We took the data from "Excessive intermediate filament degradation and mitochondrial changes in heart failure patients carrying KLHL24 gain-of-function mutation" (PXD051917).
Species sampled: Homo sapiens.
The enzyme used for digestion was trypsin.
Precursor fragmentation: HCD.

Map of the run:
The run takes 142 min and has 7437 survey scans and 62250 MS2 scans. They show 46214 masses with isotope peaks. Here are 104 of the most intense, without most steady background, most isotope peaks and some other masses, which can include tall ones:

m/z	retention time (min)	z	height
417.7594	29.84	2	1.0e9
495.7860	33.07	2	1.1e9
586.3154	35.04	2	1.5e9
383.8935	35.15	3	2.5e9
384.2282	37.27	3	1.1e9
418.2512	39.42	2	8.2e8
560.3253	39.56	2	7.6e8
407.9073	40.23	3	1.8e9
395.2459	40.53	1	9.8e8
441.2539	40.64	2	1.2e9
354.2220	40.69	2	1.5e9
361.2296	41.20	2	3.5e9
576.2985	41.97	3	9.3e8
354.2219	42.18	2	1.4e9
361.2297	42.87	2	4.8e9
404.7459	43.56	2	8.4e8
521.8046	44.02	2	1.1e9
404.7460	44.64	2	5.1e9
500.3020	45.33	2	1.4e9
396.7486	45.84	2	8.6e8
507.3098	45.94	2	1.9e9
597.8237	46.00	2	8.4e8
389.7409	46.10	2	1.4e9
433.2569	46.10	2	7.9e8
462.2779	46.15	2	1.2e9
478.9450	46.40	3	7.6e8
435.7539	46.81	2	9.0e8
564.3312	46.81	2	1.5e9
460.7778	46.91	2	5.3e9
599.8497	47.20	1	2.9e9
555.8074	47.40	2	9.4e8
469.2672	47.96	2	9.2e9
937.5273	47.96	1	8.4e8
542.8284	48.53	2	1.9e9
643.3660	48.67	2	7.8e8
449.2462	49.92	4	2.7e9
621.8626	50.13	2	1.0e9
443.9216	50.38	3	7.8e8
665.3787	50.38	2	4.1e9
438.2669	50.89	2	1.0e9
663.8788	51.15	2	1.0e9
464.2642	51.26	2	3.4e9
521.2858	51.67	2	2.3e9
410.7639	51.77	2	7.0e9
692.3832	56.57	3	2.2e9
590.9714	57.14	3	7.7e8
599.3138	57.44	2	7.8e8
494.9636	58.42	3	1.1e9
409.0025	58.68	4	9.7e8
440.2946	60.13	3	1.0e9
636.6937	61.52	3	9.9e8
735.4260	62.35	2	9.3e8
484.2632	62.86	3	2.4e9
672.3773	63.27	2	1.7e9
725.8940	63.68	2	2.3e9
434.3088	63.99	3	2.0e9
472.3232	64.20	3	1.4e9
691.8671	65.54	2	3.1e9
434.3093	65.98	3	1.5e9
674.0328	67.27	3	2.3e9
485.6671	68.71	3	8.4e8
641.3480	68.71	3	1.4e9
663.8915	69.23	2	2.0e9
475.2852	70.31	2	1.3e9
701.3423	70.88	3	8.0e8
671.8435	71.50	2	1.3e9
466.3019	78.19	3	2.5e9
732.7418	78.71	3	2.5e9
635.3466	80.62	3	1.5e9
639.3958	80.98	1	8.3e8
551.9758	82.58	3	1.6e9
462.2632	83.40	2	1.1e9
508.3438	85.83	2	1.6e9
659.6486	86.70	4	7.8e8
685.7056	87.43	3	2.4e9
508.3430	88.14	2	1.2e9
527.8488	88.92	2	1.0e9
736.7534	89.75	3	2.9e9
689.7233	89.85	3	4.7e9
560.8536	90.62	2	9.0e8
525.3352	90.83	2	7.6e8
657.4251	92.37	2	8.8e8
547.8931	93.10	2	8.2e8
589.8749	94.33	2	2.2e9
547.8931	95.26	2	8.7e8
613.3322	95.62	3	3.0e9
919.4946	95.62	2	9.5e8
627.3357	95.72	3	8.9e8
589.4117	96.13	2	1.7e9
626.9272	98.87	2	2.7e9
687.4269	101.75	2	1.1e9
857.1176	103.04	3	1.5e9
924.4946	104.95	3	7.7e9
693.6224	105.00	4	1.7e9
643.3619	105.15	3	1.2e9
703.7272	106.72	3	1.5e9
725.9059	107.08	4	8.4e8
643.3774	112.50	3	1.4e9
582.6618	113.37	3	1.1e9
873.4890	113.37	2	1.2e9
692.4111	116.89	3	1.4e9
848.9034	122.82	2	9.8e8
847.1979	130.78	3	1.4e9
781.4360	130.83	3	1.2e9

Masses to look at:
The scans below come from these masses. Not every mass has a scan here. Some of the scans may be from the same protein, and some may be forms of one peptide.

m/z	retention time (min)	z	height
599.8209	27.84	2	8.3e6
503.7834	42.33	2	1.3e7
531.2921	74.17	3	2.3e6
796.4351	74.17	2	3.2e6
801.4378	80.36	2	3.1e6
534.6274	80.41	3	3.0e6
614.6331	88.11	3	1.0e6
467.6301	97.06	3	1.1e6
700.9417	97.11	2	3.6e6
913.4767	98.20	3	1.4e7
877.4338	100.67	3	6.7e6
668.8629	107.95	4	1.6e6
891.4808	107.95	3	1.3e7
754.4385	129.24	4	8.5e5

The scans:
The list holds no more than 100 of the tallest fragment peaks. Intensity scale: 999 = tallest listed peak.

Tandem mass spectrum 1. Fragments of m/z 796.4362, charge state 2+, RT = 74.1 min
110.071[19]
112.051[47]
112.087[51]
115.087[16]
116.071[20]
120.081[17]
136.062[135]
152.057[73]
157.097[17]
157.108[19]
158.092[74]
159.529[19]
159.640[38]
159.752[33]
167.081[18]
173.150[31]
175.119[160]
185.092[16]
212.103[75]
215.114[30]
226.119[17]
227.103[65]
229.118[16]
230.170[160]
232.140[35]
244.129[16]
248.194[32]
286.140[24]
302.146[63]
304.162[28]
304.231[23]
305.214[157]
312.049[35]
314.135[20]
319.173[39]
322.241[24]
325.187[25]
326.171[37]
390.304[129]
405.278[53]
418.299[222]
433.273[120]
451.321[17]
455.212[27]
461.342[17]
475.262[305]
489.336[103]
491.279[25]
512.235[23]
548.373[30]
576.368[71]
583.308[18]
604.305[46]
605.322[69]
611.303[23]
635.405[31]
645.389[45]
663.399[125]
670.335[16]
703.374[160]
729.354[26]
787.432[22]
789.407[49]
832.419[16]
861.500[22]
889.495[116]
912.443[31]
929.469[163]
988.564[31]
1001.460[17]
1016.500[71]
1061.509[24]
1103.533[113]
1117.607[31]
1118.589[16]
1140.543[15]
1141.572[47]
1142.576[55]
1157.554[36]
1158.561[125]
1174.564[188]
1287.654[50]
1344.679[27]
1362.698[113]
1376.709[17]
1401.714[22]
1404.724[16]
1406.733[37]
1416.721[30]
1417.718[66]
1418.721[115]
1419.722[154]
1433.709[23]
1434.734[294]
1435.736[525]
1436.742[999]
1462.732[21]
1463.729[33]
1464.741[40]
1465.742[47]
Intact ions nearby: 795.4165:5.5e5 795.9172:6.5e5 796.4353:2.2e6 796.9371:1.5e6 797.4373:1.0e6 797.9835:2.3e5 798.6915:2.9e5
Top candidate: (+304.21)-LASSPEVEGVSGR
Posterior probability: 0.99
Also possible: -
From: Retinol dehydrogenase 14 (RDH14, Q9HBH5)
Interpreted peaks: 112.087 = imm(R-NH3); 157.108 = y1-H2O; 158.092 = y1-NH3; 175.119 = y1; 215.114 = y2-NH3; 226.119 = GVS-H2O internal; 232.140 = y2; 244.129 = GVS internal; 286.140 = VEG internal; 302.146 = y3-NH3; 305.214 = intact tag; 314.135 = SPE internal; 319.173 = y3; 326.171 = PEV internal; 390.304 = a1; 418.299 = b1; 455.212 = PEVE internal; 461.342 = a2; 475.262 = y5; 489.336 = b2; 512.235 = PEVEG internal; 548.373 = a3; 576.368 = b3; 604.305 = y6; 611.303 = PEVEGV internal; 635.405 = a4; 645.389 = b4-H2O; 663.399 = b4; 703.374 = y7; 787.432 = p-H2O 2+; 832.419 = y8; 861.500 = a6; 889.495 = b6; 912.443 = y9-NH3; 929.469 = y9; 988.564 = b7; 1016.500 = y10; 1103.533 = y11; 1117.607 = b8; 1157.554 = y12-NH3; 1174.564 = y12

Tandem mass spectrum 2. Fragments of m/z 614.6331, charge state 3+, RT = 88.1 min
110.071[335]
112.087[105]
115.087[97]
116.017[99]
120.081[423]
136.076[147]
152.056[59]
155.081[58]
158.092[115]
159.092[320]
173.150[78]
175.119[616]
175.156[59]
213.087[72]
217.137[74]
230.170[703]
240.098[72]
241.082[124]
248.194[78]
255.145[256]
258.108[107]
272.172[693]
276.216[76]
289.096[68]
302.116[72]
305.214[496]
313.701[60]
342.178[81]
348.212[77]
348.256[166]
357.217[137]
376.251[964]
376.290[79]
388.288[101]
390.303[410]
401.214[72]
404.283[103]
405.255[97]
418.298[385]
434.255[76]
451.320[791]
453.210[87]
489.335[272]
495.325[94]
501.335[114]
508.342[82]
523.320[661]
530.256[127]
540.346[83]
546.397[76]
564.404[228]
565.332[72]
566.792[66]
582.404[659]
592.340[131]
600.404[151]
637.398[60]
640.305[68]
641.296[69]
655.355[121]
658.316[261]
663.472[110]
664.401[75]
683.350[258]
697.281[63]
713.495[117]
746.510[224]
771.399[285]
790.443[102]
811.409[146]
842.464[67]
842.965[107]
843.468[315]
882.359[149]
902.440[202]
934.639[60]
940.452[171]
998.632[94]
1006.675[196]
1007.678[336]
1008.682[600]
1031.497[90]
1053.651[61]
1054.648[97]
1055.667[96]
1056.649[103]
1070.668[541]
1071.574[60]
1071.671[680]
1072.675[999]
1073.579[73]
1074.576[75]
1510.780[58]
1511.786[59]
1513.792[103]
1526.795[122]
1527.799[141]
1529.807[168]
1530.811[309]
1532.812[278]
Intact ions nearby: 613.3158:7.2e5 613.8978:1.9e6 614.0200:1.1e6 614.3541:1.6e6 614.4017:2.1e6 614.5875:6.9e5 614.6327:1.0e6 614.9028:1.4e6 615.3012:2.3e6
Top candidate: (+304.21)-AFC(+57.02)QEMLQEEPR
Posterior probability: 0.99
Also possible: -
From: Retinol dehydrogenase 14 (RDH14, Q9HBH5)
Interpreted peaks: 112.087 = imm(R-NH3); 120.081 = imm(F); 158.092 = y1-NH3; 175.119 = y1; 255.145 = y2-NH3; 272.172 = y2; 305.214 = intact tag; 348.256 = a1; 376.251 = b1; 401.214 = y3; 495.325 = a2; 523.320 = b2; 530.256 = y4; 640.305 = y5-H2O; 655.355 = a3; 658.316 = y5; 683.350 = b3; 771.399 = y6; 811.409 = b4; 902.440 = y7; 940.452 = b5

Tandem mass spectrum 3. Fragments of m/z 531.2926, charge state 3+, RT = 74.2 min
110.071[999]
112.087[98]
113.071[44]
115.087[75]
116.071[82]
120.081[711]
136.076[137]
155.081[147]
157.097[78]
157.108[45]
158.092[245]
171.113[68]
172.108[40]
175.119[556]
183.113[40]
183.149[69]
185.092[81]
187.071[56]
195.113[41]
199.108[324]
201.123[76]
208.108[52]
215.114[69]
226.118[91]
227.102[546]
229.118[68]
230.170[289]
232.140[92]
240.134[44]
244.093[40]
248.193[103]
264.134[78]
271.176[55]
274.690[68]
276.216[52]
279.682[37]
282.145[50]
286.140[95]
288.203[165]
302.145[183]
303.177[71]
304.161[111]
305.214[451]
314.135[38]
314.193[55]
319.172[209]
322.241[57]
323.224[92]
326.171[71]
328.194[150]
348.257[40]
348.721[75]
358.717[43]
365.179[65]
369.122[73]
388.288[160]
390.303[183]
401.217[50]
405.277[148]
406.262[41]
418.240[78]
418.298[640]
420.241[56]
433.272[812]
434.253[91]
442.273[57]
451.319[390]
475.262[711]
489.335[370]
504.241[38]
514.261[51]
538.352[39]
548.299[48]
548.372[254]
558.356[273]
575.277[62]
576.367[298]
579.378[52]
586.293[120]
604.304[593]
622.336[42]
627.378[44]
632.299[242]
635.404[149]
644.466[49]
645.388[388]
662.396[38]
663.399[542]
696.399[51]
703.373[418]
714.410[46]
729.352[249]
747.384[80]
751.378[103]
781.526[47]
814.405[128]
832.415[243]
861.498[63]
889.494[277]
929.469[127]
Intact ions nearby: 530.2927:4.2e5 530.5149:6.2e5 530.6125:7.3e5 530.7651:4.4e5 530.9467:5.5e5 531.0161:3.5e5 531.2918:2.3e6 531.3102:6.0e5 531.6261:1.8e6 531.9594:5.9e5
Same neutral mass as scan 1, at another charge and at about the same time. Recurring here: that scan's y1, y2, y3, y5, y6, y7, y8 and y9.
Top candidate: (+304.21)-LASSPEVEGVSGR
Posterior probability: 0.99
Also possible: -
From: Retinol dehydrogenase 14 (RDH14, Q9HBH5)
Interpreted peaks: 112.087 = imm(R-NH3); 157.097 = GV internal; 157.108 = y1-H2O; 158.092 = y1-NH3; 175.119 = y1; 185.092 = SP internal; 187.071 = EG internal; 199.108 = PE-CO internal; 201.123 = EV-CO internal; 215.114 = y2-NH3; 227.102 = PE internal; 229.118 = EV internal; 232.140 = y2; 286.140 = VEG internal; 302.145 = y3-NH3; 305.214 = intact tag; 314.135 = SPE internal; 319.172 = y3; 326.171 = PEV internal; 390.303 = a1; 401.217 = y4-NH3; 418.240 = y4; 418.298 = b1; 475.262 = y5; 489.335 = b2; 548.372 = a3; 558.356 = b3-H2O; 576.367 = b3; 586.293 = y6-H2O; 604.304 = y6; 635.404 = a4; 645.388 = b4-H2O; 663.399 = b4; 703.373 = y7; 814.405 = y8-H2O; 832.415 = y8; 861.498 = a6; 889.494 = b6; 929.469 = y9

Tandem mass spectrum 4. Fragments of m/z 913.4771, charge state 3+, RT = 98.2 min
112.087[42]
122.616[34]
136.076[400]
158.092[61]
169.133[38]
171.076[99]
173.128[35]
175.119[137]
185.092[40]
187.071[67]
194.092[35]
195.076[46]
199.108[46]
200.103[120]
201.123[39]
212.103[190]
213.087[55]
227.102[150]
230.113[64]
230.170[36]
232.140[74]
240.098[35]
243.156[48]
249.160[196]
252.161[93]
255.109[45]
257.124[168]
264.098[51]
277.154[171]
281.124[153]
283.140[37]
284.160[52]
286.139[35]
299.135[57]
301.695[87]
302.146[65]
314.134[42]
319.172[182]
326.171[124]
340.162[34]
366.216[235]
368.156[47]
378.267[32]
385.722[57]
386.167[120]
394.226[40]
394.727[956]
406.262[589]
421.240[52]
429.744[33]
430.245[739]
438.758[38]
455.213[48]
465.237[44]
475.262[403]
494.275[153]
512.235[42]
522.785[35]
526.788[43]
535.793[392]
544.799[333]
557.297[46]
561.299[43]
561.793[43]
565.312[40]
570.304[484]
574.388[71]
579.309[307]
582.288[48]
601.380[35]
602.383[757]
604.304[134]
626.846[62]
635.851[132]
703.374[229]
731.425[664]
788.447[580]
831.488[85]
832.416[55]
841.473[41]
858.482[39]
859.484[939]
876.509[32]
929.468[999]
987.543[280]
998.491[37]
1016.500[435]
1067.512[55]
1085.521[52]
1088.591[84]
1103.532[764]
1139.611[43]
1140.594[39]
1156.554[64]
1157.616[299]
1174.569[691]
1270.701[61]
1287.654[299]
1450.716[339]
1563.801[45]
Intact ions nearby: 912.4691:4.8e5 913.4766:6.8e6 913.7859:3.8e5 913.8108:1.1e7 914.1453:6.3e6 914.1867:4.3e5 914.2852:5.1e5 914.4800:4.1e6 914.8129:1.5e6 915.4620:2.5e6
Against scan 1, this peptide measures about 1146.55 Da heavier. The peaks in common include scan 1's y5, y6, y7, y8, y9, y10, y11 and y12.
Top candidate: (+304.21)-TPVEGAQTSIYLASSPEVEGVSGR
Posterior probability: 0.99
Also possible: -
From: Retinol dehydrogenase 14 (RDH14, Q9HBH5)
Interpreted peaks: 112.087 = imm(R-NH3); 136.076 = imm(Y); 158.092 = y1-NH3; 173.128 = SI-CO internal; 175.119 = y1; 185.092 = SP internal; 187.071 = EG internal; 199.108 = PE-CO internal; 200.103 = AQ internal; 201.123 = SI internal; 212.103 = QT-H2O internal; 227.102 = PE internal; 230.113 = QT internal; 232.140 = y2; 249.160 = IY-CO internal; 257.124 = GAQ internal; 277.154 = IY internal; 286.139 = VEG internal; 302.146 = y3-NH3; 314.134 = SPE internal; 319.172 = y3; 326.171 = PVE internal; 378.267 = a1; 386.167 = EGAQ internal; 406.262 = b1; 455.213 = PEVE internal; 465.237 = y9 2+; 475.262 = y5; 512.235 = PEVEG internal; 574.388 = a3; 582.288 = PVEGAQ internal; 602.383 = b3; 604.304 = y6; 703.374 = y7; 731.425 = b4; 788.447 = b5; 831.488 = a6; 832.416 = y8; 841.473 = b6-H2O; 859.484 = b6; 929.468 = y9; 987.543 = b7; 998.491 = y10-H2O; 1016.500 = y10; 1085.521 = y11-H2O; 1088.591 = b8; 1103.532 = y11; 1156.554 = y12-H2O; 1157.616 = b9-H2O; 1174.569 = y12; 1270.701 = b10-H2O; 1287.654 = y13; 1450.716 = y14; 1563.801 = y15

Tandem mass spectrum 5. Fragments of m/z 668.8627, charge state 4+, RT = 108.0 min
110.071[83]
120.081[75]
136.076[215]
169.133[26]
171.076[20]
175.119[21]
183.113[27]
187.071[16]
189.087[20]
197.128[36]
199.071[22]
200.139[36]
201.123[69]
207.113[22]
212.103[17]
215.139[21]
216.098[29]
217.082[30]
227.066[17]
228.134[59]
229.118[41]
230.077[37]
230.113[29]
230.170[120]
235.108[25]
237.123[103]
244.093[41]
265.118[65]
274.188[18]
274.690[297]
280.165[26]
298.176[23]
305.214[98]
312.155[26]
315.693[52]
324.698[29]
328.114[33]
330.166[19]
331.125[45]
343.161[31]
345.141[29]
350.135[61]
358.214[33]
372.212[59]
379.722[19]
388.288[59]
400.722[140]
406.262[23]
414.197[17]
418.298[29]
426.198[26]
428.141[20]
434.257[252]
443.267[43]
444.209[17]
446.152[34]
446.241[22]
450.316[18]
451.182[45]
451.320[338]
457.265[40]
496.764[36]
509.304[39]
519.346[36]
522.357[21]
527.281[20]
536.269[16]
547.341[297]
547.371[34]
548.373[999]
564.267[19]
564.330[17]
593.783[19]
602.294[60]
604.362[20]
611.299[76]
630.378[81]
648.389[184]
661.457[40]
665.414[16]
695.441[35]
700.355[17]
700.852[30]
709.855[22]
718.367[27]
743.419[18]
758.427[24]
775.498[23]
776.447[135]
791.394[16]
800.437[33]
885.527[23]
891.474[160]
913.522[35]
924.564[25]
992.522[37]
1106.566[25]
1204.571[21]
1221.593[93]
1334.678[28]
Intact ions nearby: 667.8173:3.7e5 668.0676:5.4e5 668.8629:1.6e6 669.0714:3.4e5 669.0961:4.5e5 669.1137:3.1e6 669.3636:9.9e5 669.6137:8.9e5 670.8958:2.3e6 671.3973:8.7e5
Top candidate: (+304.21)-EITQDTNDITYADLNLPK(+304.21)
Posterior probability: 0.99
Also possible: -
From: Tyrosine-protein phosphatase non-receptor type substrate 1 (SIRPA, P78324)
Interpreted peaks: 136.076 = imm(Y); 187.071 = AD internal; 189.087 = DT-CO internal; 197.128 = IT-H2O internal; 199.071 = DT-H2O internal; 200.139 = LN-CO internal; 201.123 = DI-CO internal; 207.113 = YA-CO internal; 212.103 = TQ-H2O internal; 215.139 = IT internal; 216.098 = TN internal; 217.082 = DT internal; 228.134 = LN internal; 229.118 = DI internal; 230.077 = ND internal; 230.113 = TQ internal; 235.108 = YA internal; 237.123 = TY-CO internal; 244.093 = QD internal; 265.118 = TY internal; 274.690 = y2 2+; 305.214 = intact tag; 312.155 = DIT-H2O internal; 330.166 = DIT internal; 331.125 = DTN internal; 343.161 = NDI internal; 345.141 = TQD internal; 350.135 = YAD internal; 406.262 = a1; 414.197 = ADLN internal; 434.257 = b1; 444.209 = TNDI internal; 446.152 = DTND internal; 451.182 = TYAD internal; 451.320 = y1; 519.346 = a2; 547.341 = b2; 548.373 = y2; 630.378 = b3-H2O; 648.389 = b3; 661.457 = y3; 775.498 = y4; 776.447 = b4; 891.474 = b5; 992.522 = b6; 1106.566 = b7; 1204.571 = b8-NH3; 1221.593 = b8; 1334.678 = b9

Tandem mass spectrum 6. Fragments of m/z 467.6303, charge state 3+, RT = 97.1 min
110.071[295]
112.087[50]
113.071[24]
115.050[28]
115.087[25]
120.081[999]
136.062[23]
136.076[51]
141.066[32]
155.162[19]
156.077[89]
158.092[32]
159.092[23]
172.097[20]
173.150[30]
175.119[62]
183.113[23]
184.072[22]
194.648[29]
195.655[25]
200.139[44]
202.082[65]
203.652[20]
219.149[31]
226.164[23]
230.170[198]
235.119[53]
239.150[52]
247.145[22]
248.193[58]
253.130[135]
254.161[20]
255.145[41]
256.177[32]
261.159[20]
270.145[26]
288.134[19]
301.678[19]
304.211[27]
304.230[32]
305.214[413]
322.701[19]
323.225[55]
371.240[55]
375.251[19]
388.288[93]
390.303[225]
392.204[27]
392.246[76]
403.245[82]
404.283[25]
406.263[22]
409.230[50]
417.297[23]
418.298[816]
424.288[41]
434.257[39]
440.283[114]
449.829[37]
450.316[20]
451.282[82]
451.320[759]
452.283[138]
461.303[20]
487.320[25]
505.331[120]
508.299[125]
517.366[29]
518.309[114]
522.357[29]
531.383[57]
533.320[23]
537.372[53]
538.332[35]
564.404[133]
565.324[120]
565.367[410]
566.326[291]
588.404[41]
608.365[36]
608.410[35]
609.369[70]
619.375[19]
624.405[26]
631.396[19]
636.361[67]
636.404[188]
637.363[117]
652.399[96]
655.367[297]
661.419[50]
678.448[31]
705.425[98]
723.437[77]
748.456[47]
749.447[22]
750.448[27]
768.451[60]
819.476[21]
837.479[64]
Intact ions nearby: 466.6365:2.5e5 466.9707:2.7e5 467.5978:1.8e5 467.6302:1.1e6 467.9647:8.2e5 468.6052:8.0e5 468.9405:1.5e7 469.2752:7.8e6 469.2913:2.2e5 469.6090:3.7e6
Top candidate: (+304.21)-IFASNLK(+304.21)
Posterior probability: 0.95
Also possible: -
From: Bystin (BYSL, Q13895)
Interpreted peaks: 120.081 = imm(F); 184.072 = SN-H2O internal; 202.082 = SN internal; 226.164 = y1 2+; 305.214 = intact tag; 390.303 = a1; 418.298 = b1; 451.320 = y1; 537.372 = a2; 564.404 = y2; 565.367 = b2; 608.410 = a3; 636.404 = b3; 661.419 = y3-NH3; 678.448 = y3; 705.425 = b4-H2O; 723.437 = b4; 748.456 = y4-NH3; 819.476 = b5-H2O; 837.479 = b5

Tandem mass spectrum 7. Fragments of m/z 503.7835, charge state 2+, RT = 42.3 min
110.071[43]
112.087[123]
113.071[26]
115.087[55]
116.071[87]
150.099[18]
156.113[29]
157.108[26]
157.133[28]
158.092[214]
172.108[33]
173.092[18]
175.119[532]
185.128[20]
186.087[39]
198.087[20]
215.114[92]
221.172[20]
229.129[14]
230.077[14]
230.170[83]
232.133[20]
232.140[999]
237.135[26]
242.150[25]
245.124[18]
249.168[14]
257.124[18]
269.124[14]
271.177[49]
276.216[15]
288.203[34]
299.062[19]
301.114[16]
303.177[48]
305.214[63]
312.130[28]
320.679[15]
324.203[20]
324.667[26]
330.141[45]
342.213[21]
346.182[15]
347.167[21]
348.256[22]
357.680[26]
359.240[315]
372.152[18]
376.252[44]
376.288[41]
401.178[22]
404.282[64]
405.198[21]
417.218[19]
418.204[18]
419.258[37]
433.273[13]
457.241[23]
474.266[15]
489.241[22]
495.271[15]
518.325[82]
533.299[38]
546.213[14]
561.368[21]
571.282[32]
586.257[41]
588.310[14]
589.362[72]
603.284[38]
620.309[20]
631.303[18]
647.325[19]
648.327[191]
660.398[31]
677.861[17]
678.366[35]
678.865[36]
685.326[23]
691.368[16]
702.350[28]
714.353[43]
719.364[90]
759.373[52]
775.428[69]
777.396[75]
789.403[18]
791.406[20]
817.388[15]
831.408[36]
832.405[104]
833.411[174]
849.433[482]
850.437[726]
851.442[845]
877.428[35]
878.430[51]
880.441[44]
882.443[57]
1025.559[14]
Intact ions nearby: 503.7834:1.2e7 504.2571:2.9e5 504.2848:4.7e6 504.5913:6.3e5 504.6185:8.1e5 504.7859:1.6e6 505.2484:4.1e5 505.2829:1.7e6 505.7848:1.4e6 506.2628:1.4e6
Top candidate: (+304.21)-VNAADGR
Posterior probability: 0.99
Also possible: -
From: Semaphorin-3C (SEMA3C, Q99985)
Interpreted peaks: 112.087 = imm(R-NH3); 157.108 = y1-H2O; 158.092 = y1-NH3; 175.119 = y1; 215.114 = y2-NH3; 232.140 = y2; 245.124 = y5 2+; 257.124 = NAA internal; 305.214 = intact tag; 330.141 = y3-NH3; 347.167 = y3; 372.152 = NAAD internal; 376.288 = a1; 401.178 = y4-NH3; 404.282 = b1; 418.204 = y4; 489.241 = y5; 495.271 = p-NH3 2+; 518.325 = b2; 561.368 = a3; 586.257 = y6-NH3; 589.362 = b3; 603.284 = y6; 660.398 = b4; 775.428 = b5

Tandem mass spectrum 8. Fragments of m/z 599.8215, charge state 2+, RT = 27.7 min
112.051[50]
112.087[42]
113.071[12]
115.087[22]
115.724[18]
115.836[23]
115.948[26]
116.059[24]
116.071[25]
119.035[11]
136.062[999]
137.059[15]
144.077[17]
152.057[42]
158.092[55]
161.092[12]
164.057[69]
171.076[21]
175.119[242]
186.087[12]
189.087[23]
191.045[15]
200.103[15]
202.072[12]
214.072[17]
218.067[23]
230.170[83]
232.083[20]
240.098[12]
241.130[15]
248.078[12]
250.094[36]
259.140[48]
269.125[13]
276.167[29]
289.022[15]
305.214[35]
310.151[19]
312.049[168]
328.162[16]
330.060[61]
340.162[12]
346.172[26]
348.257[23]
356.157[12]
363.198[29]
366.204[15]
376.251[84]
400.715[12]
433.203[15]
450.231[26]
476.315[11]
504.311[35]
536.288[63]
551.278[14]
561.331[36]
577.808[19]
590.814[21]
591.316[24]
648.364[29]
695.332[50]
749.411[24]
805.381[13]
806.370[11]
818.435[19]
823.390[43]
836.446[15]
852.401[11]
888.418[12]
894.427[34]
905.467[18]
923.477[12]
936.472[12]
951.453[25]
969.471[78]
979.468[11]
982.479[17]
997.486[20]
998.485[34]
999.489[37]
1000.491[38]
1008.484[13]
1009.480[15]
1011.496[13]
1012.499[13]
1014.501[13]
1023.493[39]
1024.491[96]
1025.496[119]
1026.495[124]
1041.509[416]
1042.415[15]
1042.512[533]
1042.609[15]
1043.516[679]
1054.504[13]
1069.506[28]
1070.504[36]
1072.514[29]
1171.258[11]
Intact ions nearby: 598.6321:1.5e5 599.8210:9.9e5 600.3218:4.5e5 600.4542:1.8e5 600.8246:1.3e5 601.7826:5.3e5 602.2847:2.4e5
Top candidate: (+304.21)-AQGSTSSTR
Posterior probability: 0.99
Also possible: -
From: Tyrosine-protein phosphatase non-receptor type substrate 1 (SIRPA, P78324)
Interpreted peaks: 112.087 = imm(R-NH3); 158.092 = y1-NH3; 175.119 = y1; 259.140 = y2-NH3; 276.167 = y2; 305.214 = intact tag; 346.172 = y3-NH3; 348.257 = a1; 363.198 = y3; 376.251 = b1; 433.203 = y4-NH3; 450.231 = y4; 476.315 = a2; 504.311 = b2; 551.278 = y5; 561.331 = b3; 590.814 = p-H2O 2+; 591.316 = p-H2O 2+ M+1; 648.364 = b4; 695.332 = y7; 749.411 = b5; 805.381 = y8-H2O; 806.370 = y8-NH3; 818.435 = b6-H2O; 823.390 = y8; 836.446 = b6; 905.467 = b7-H2O; 923.477 = b7

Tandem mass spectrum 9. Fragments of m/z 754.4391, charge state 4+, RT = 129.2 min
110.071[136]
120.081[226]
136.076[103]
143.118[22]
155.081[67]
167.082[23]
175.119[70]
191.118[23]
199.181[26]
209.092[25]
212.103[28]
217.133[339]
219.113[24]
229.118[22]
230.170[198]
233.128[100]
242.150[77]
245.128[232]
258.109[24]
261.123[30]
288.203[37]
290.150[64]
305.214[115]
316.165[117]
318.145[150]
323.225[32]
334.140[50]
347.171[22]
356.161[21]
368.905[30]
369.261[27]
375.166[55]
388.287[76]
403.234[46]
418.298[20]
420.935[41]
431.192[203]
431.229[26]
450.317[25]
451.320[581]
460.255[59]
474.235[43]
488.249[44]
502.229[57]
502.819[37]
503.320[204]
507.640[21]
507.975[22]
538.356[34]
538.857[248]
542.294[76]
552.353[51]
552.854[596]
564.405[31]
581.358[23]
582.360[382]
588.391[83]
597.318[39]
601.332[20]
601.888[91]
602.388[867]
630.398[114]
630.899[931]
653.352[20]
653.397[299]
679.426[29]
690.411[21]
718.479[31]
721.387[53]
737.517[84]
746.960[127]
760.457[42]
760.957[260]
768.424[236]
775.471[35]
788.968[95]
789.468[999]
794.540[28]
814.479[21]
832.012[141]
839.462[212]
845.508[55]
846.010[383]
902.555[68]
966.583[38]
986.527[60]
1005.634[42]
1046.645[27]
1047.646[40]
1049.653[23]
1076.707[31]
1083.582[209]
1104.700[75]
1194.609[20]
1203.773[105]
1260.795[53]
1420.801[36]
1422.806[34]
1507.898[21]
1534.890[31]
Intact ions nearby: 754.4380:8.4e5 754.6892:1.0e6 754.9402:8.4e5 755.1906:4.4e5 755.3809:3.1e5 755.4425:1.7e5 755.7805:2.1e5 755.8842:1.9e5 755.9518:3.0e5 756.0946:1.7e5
Top candidate: (+304.21)-K(+304.21)GPNVVGPYGLLQPFADAMK(+304.21)
Posterior probability: 0.99
Also possible: -
From: NADH-ubiquinone oxidoreductase chain 1 (MT-ND1, P03886)
Interpreted peaks: 120.081 = imm(F); 136.076 = imm(Y); 155.081 = GP internal; 191.118 = FA-CO internal; 212.103 = PN internal; 217.133 = PF-CO internal; 219.113 = FA internal; 233.128 = PY-CO internal; 242.150 = LQ internal; 245.128 = PF internal; 258.109 = ADA internal; 261.123 = PY internal; 305.214 = intact tag; 316.165 = PFA internal; 318.145 = GPY internal; 334.140 = FAD internal; 369.261 = b1 2+; 375.166 = GPYG internal; 431.192 = PFAD internal; 431.229 = PYGL internal; 451.320 = y1; 502.229 = PFADA internal; 503.320 = b4 2+; 542.294 = y7 2+; 552.854 = b5 2+; 582.360 = y2; 597.318 = y8-H2O 2+; 602.388 = b6 2+; 630.899 = b7 2+; 653.397 = y3; 679.426 = b8 2+; 737.517 = b1; 760.957 = b9 2+; 768.424 = y4; 789.468 = b10 2+; 794.540 = b2; 839.462 = y5; 846.010 = b11 2+; 902.555 = b12 2+; 966.583 = b13 2+; 986.527 = y6; 1005.634 = b4; 1076.707 = a5; 1083.582 = y7; 1104.700 = b5; 1194.609 = y8-NH3; 1203.773 = b6; 1260.795 = b7

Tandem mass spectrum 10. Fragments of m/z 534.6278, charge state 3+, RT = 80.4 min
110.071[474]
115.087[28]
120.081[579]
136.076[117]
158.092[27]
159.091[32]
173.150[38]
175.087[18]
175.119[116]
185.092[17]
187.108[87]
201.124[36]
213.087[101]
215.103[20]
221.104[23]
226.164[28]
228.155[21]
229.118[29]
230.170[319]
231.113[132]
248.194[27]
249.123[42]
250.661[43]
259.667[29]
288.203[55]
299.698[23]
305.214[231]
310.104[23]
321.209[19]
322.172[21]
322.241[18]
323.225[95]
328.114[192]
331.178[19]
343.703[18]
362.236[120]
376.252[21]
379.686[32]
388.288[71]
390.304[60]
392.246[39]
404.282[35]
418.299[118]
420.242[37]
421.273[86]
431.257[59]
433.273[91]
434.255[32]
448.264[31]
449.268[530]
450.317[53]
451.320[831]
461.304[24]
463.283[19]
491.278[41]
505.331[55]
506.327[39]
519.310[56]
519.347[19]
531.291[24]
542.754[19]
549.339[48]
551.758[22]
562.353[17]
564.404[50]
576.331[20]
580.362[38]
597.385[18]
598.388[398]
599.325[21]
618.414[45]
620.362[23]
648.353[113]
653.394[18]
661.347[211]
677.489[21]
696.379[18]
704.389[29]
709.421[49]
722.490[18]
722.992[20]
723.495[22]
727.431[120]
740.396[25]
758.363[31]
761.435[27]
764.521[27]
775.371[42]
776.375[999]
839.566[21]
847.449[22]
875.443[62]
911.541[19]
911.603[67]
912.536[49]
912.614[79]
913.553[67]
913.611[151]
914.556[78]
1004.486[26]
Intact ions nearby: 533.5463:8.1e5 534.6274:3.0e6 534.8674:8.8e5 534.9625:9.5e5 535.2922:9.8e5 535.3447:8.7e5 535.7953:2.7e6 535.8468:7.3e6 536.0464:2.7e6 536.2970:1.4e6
Top candidate: (+304.21)-GSPDDVEFK(+304.21)
Posterior probability: 0.99
Also possible: -
From: Tyrosine-protein phosphatase non-receptor type substrate 1 (SIRPA, P78324) (or a close relative)
Interpreted peaks: 120.081 = imm(F); 185.092 = SP internal; 187.108 = DV-CO internal; 201.124 = VE-CO internal; 213.087 = PD internal; 215.103 = DV internal; 226.164 = y1 2+; 229.118 = VE internal; 299.698 = y2 2+; 305.214 = intact tag; 328.114 = PDD internal; 362.236 = b1; 421.273 = a2; 431.257 = b2-H2O; 449.268 = b2; 451.320 = y1; 598.388 = y2; 661.347 = b4; 709.421 = y3-H2O; 727.431 = y3; 758.363 = b5-H2O; 776.375 = b5; 847.449 = a6; 875.443 = b6; 1004.486 = b7

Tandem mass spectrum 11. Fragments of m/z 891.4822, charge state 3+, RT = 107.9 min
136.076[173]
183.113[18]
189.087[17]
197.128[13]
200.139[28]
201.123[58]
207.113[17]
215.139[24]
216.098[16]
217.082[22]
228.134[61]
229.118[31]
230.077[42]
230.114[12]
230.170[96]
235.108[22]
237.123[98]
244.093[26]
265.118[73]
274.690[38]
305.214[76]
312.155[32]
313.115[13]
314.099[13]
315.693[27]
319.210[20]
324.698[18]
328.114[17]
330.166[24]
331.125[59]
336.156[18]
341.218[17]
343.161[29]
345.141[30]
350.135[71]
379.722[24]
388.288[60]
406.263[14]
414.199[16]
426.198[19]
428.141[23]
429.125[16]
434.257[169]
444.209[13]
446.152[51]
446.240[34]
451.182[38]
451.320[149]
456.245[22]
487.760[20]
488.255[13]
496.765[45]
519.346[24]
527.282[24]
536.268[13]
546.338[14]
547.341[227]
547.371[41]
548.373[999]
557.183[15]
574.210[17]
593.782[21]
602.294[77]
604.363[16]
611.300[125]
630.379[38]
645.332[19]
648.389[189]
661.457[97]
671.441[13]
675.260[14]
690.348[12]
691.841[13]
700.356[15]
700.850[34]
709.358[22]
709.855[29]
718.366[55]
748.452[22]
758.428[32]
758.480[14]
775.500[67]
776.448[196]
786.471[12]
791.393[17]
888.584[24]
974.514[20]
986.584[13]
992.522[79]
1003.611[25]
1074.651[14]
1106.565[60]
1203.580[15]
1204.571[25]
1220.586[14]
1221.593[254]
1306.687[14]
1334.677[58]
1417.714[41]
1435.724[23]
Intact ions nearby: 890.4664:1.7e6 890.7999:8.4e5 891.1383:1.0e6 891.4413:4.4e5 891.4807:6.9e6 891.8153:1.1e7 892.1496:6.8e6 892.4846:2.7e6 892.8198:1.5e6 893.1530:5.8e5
The same neutral mass as scan 5, in a different charge state and at about the same time. The peaks in common include that scan's b7, b8, b9, y1, y2, y2 2+, y3 and y4.
Top candidate: (+304.21)-EITQDTNDITYADLNLPK(+304.21)
Posterior probability: 0.99
Also possible: -
From: Tyrosine-protein phosphatase non-receptor type substrate 1 (SIRPA, P78324)
Interpreted peaks: 136.076 = imm(Y); 189.087 = DT-CO internal; 197.128 = IT-H2O internal; 200.139 = LN-CO internal; 201.123 = DI-CO internal; 207.113 = YA-CO internal; 215.139 = IT internal; 216.098 = TN internal; 217.082 = DT internal; 228.134 = LN internal; 229.118 = DI internal; 230.077 = ND internal; 230.114 = TQ internal; 235.108 = YA internal; 237.123 = TY-CO internal; 244.093 = QD internal; 265.118 = TY internal; 274.690 = y2 2+; 305.214 = intact tag; 312.155 = DIT-H2O internal; 313.115 = DTN-H2O internal; 330.166 = DIT internal; 331.125 = DTN internal; 336.156 = TYA internal; 341.218 = LNL internal; 343.161 = NDI internal; 345.141 = TQD internal; 350.135 = YAD internal; 406.263 = a1; 414.199 = ADLN internal; 434.257 = b1; 444.209 = TNDI internal; 446.152 = DTND internal; 451.182 = TYAD internal; 451.320 = y1; 456.245 = DLNL internal; 519.346 = a2; 547.341 = b2; 548.373 = y2; 630.379 = b3-H2O; 648.389 = b3; 661.457 = y3; 748.452 = a4; 758.480 = y4-NH3; 775.500 = y4; 776.448 = b4; 888.584 = y5; 974.514 = b6-H2O; 986.584 = y6-NH3; 992.522 = b6; 1003.611 = y6; 1074.651 = y7; 1106.565 = b7; 1203.580 = b8-H2O; 1204.571 = b8-NH3; 1221.593 = b8; 1306.687 = a9; 1334.677 = b9; 1417.714 = b10-H2O; 1435.724 = b10

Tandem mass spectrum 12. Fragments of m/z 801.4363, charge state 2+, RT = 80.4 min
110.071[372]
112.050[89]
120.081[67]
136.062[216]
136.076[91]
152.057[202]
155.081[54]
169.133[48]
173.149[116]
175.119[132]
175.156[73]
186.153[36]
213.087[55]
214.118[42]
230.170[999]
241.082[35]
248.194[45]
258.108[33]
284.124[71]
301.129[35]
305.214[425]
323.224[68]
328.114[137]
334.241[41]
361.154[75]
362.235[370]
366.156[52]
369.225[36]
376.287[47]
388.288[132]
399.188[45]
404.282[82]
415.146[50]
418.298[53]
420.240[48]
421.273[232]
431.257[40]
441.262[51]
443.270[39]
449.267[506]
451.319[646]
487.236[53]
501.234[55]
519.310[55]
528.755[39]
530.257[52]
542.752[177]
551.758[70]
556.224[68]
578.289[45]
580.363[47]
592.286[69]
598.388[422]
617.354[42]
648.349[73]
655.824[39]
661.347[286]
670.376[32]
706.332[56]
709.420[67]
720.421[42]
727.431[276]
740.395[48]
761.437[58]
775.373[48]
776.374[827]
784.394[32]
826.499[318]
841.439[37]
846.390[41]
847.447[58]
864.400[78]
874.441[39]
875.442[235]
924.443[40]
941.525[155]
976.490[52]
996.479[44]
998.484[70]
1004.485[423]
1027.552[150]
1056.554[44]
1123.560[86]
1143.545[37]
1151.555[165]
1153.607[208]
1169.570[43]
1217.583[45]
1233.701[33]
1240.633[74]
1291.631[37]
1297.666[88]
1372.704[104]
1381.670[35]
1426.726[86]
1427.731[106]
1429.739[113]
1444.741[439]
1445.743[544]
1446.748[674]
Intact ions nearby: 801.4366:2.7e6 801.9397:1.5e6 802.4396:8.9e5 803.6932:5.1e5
Same neutral mass as scan 10, at another charge and at about the same time. Shared peaks include scan 10's b2, b4, b5, b6, b7, y1, y2 and y3.
Top candidate: (+304.21)-GSPDDVEFK(+304.21)
Posterior probability: 0.99
Also possible: -
From: Tyrosine-protein phosphatase non-receptor type substrate 1 (SIRPA, P78324) (or a close relative)
Interpreted peaks: 120.081 = imm(F); 305.214 = intact tag; 328.114 = PDD internal; 334.241 = a1; 362.235 = b1; 415.146 = SPDD internal; 421.273 = a2; 431.257 = b2-H2O; 449.267 = b2; 451.319 = y1; 556.224 = PDDVE internal; 598.388 = y2; 661.347 = b4; 709.420 = y3-H2O; 727.431 = y3; 776.374 = b5; 826.499 = y4; 847.447 = a6; 875.442 = b6; 941.525 = y5; 976.490 = a7; 1004.485 = b7; 1056.554 = y6; 1123.560 = a8; 1151.555 = b8; 1153.607 = y7; 1240.633 = y8

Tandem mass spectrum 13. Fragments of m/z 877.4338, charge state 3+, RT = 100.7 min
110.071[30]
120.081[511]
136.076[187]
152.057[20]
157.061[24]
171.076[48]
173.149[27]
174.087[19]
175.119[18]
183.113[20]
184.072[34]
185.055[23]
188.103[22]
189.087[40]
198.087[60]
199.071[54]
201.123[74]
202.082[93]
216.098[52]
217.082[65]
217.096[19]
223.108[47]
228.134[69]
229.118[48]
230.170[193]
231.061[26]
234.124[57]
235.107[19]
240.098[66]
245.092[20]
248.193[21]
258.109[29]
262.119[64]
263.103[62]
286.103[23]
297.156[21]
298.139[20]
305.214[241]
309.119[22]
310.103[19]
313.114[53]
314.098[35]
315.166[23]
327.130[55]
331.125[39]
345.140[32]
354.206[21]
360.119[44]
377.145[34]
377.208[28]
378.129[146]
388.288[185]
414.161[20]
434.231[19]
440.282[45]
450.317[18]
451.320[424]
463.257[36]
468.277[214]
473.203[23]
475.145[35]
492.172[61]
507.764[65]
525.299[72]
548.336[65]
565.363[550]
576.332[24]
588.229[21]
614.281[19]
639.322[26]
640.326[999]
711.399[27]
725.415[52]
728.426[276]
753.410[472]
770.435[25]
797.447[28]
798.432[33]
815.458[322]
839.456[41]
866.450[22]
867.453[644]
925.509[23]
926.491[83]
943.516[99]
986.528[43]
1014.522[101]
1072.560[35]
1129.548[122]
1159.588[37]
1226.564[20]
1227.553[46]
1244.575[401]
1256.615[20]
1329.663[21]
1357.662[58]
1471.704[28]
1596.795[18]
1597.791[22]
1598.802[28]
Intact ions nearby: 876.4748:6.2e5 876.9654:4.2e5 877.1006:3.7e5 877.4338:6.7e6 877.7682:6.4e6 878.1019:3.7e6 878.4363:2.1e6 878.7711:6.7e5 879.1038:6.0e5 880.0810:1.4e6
Top candidate: (+304.21)-YGDINFDDLNSEQSYNK(+304.21)
Posterior probability: 0.99
Also possible: -
From: Retinol dehydrogenase 14 (RDH14, Q9HBH5)
Interpreted peaks: 120.081 = imm(F); 136.076 = imm(Y); 174.087 = NS-CO internal; 184.072 = NS-H2O internal; 188.103 = QS-CO internal; 189.087 = SE-CO internal; 198.087 = QS-H2O internal; 199.071 = SE-H2O internal; 201.123 = DI-CO internal; 202.082 = NS internal; 216.098 = QS internal; 217.082 = SE internal; 228.134 = IN internal; 229.118 = DI internal; 231.061 = DD internal; 234.124 = NF-CO internal; 235.107 = FD-CO internal; 240.098 = EQ-H2O internal; 258.109 = EQ internal; 262.119 = NF internal; 263.103 = FD internal; 297.156 = LNS-H2O internal; 305.214 = intact tag; 313.114 = NSE-H2O internal; 315.166 = LNS internal; 327.130 = SEQ-H2O internal; 331.125 = NSE internal; 345.140 = SEQ internal; 377.145 = NFD internal; 378.129 = FDD internal; 440.282 = a1; 451.320 = y1; 463.257 = y5-H2O 2+; 468.277 = b1; 492.172 = NFDD internal; 525.299 = b2; 548.336 = y2-NH3; 565.363 = y2; 640.326 = b3; 711.399 = y3-NH3; 725.415 = a4; 728.426 = y3; 753.410 = b4; 797.447 = y4-H2O; 798.432 = y4-NH3; 815.458 = y4; 839.456 = a5; 867.453 = b5; 925.509 = y5-H2O; 926.491 = y5-NH3; 943.516 = y5; 986.528 = a6; 1014.522 = b6; 1072.560 = y6; 1129.548 = b7; 1159.588 = y7; 1226.564 = b8-H2O; 1227.553 = b8-NH3; 1244.575 = b8; 1256.615 = y8-NH3; 1329.663 = a9; 1357.662 = b9; 1471.704 = b10

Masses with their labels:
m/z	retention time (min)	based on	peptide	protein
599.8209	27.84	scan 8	(+304.21)-AQGSTSSTR	SIRPA
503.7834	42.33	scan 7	(+304.21)-VNAADGR	SEMA3C
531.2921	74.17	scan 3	(+304.21)-LASSPEVEGVSGR	RDH14
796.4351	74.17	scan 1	(+304.21)-LASSPEVEGVSGR	RDH14
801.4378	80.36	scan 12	(+304.21)-GSPDDVEFK(+304.21)	SIRPA (or a close relative)
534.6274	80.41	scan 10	(+304.21)-GSPDDVEFK(+304.21)	SIRPA (or a close relative)
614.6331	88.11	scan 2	(+304.21)-AFC(+57.02)QEMLQEEPR	RDH14
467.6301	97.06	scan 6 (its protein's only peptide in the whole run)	(+304.21)-IFASNLK(+304.21)	BYSL (rests on one peptide)
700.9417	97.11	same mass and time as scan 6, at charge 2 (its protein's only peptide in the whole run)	(+304.21)-IFASNLK(+304.21)	BYSL (rests on one peptide)
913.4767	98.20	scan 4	(+304.21)-TPVEGAQTSIYLASSPEVEGVSGR	RDH14
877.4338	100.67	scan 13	(+304.21)-YGDINFDDLNSEQSYNK(+304.21)	RDH14
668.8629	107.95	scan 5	(+304.21)-EITQDTNDITYADLNLPK(+304.21)	SIRPA
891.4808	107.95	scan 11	(+304.21)-EITQDTNDITYADLNLPK(+304.21)	SIRPA
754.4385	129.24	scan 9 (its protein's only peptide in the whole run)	(+304.21)-K(+304.21)GPNVVGPYGLLQPFADAMK(+304.21)	MT-ND1 (rests on one peptide)

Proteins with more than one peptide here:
- Scans 1, 2, 3, 4 and 13: 4 peptides of Retinol dehydrogenase 14 (RDH14, Q9HBH5). These scans cover residues 124-135, 197-213 and 278-301 of its 336 residues.
- Scans 5, 8, 10, 11 and 12: 3 peptides of Tyrosine-protein phosphatase non-receptor type substrate 1 (SIRPA, P78324). These scans cover residues 127-135, 401-409 and 419-436 of its 504 residues. 1 of the peptides could also come from a close relative.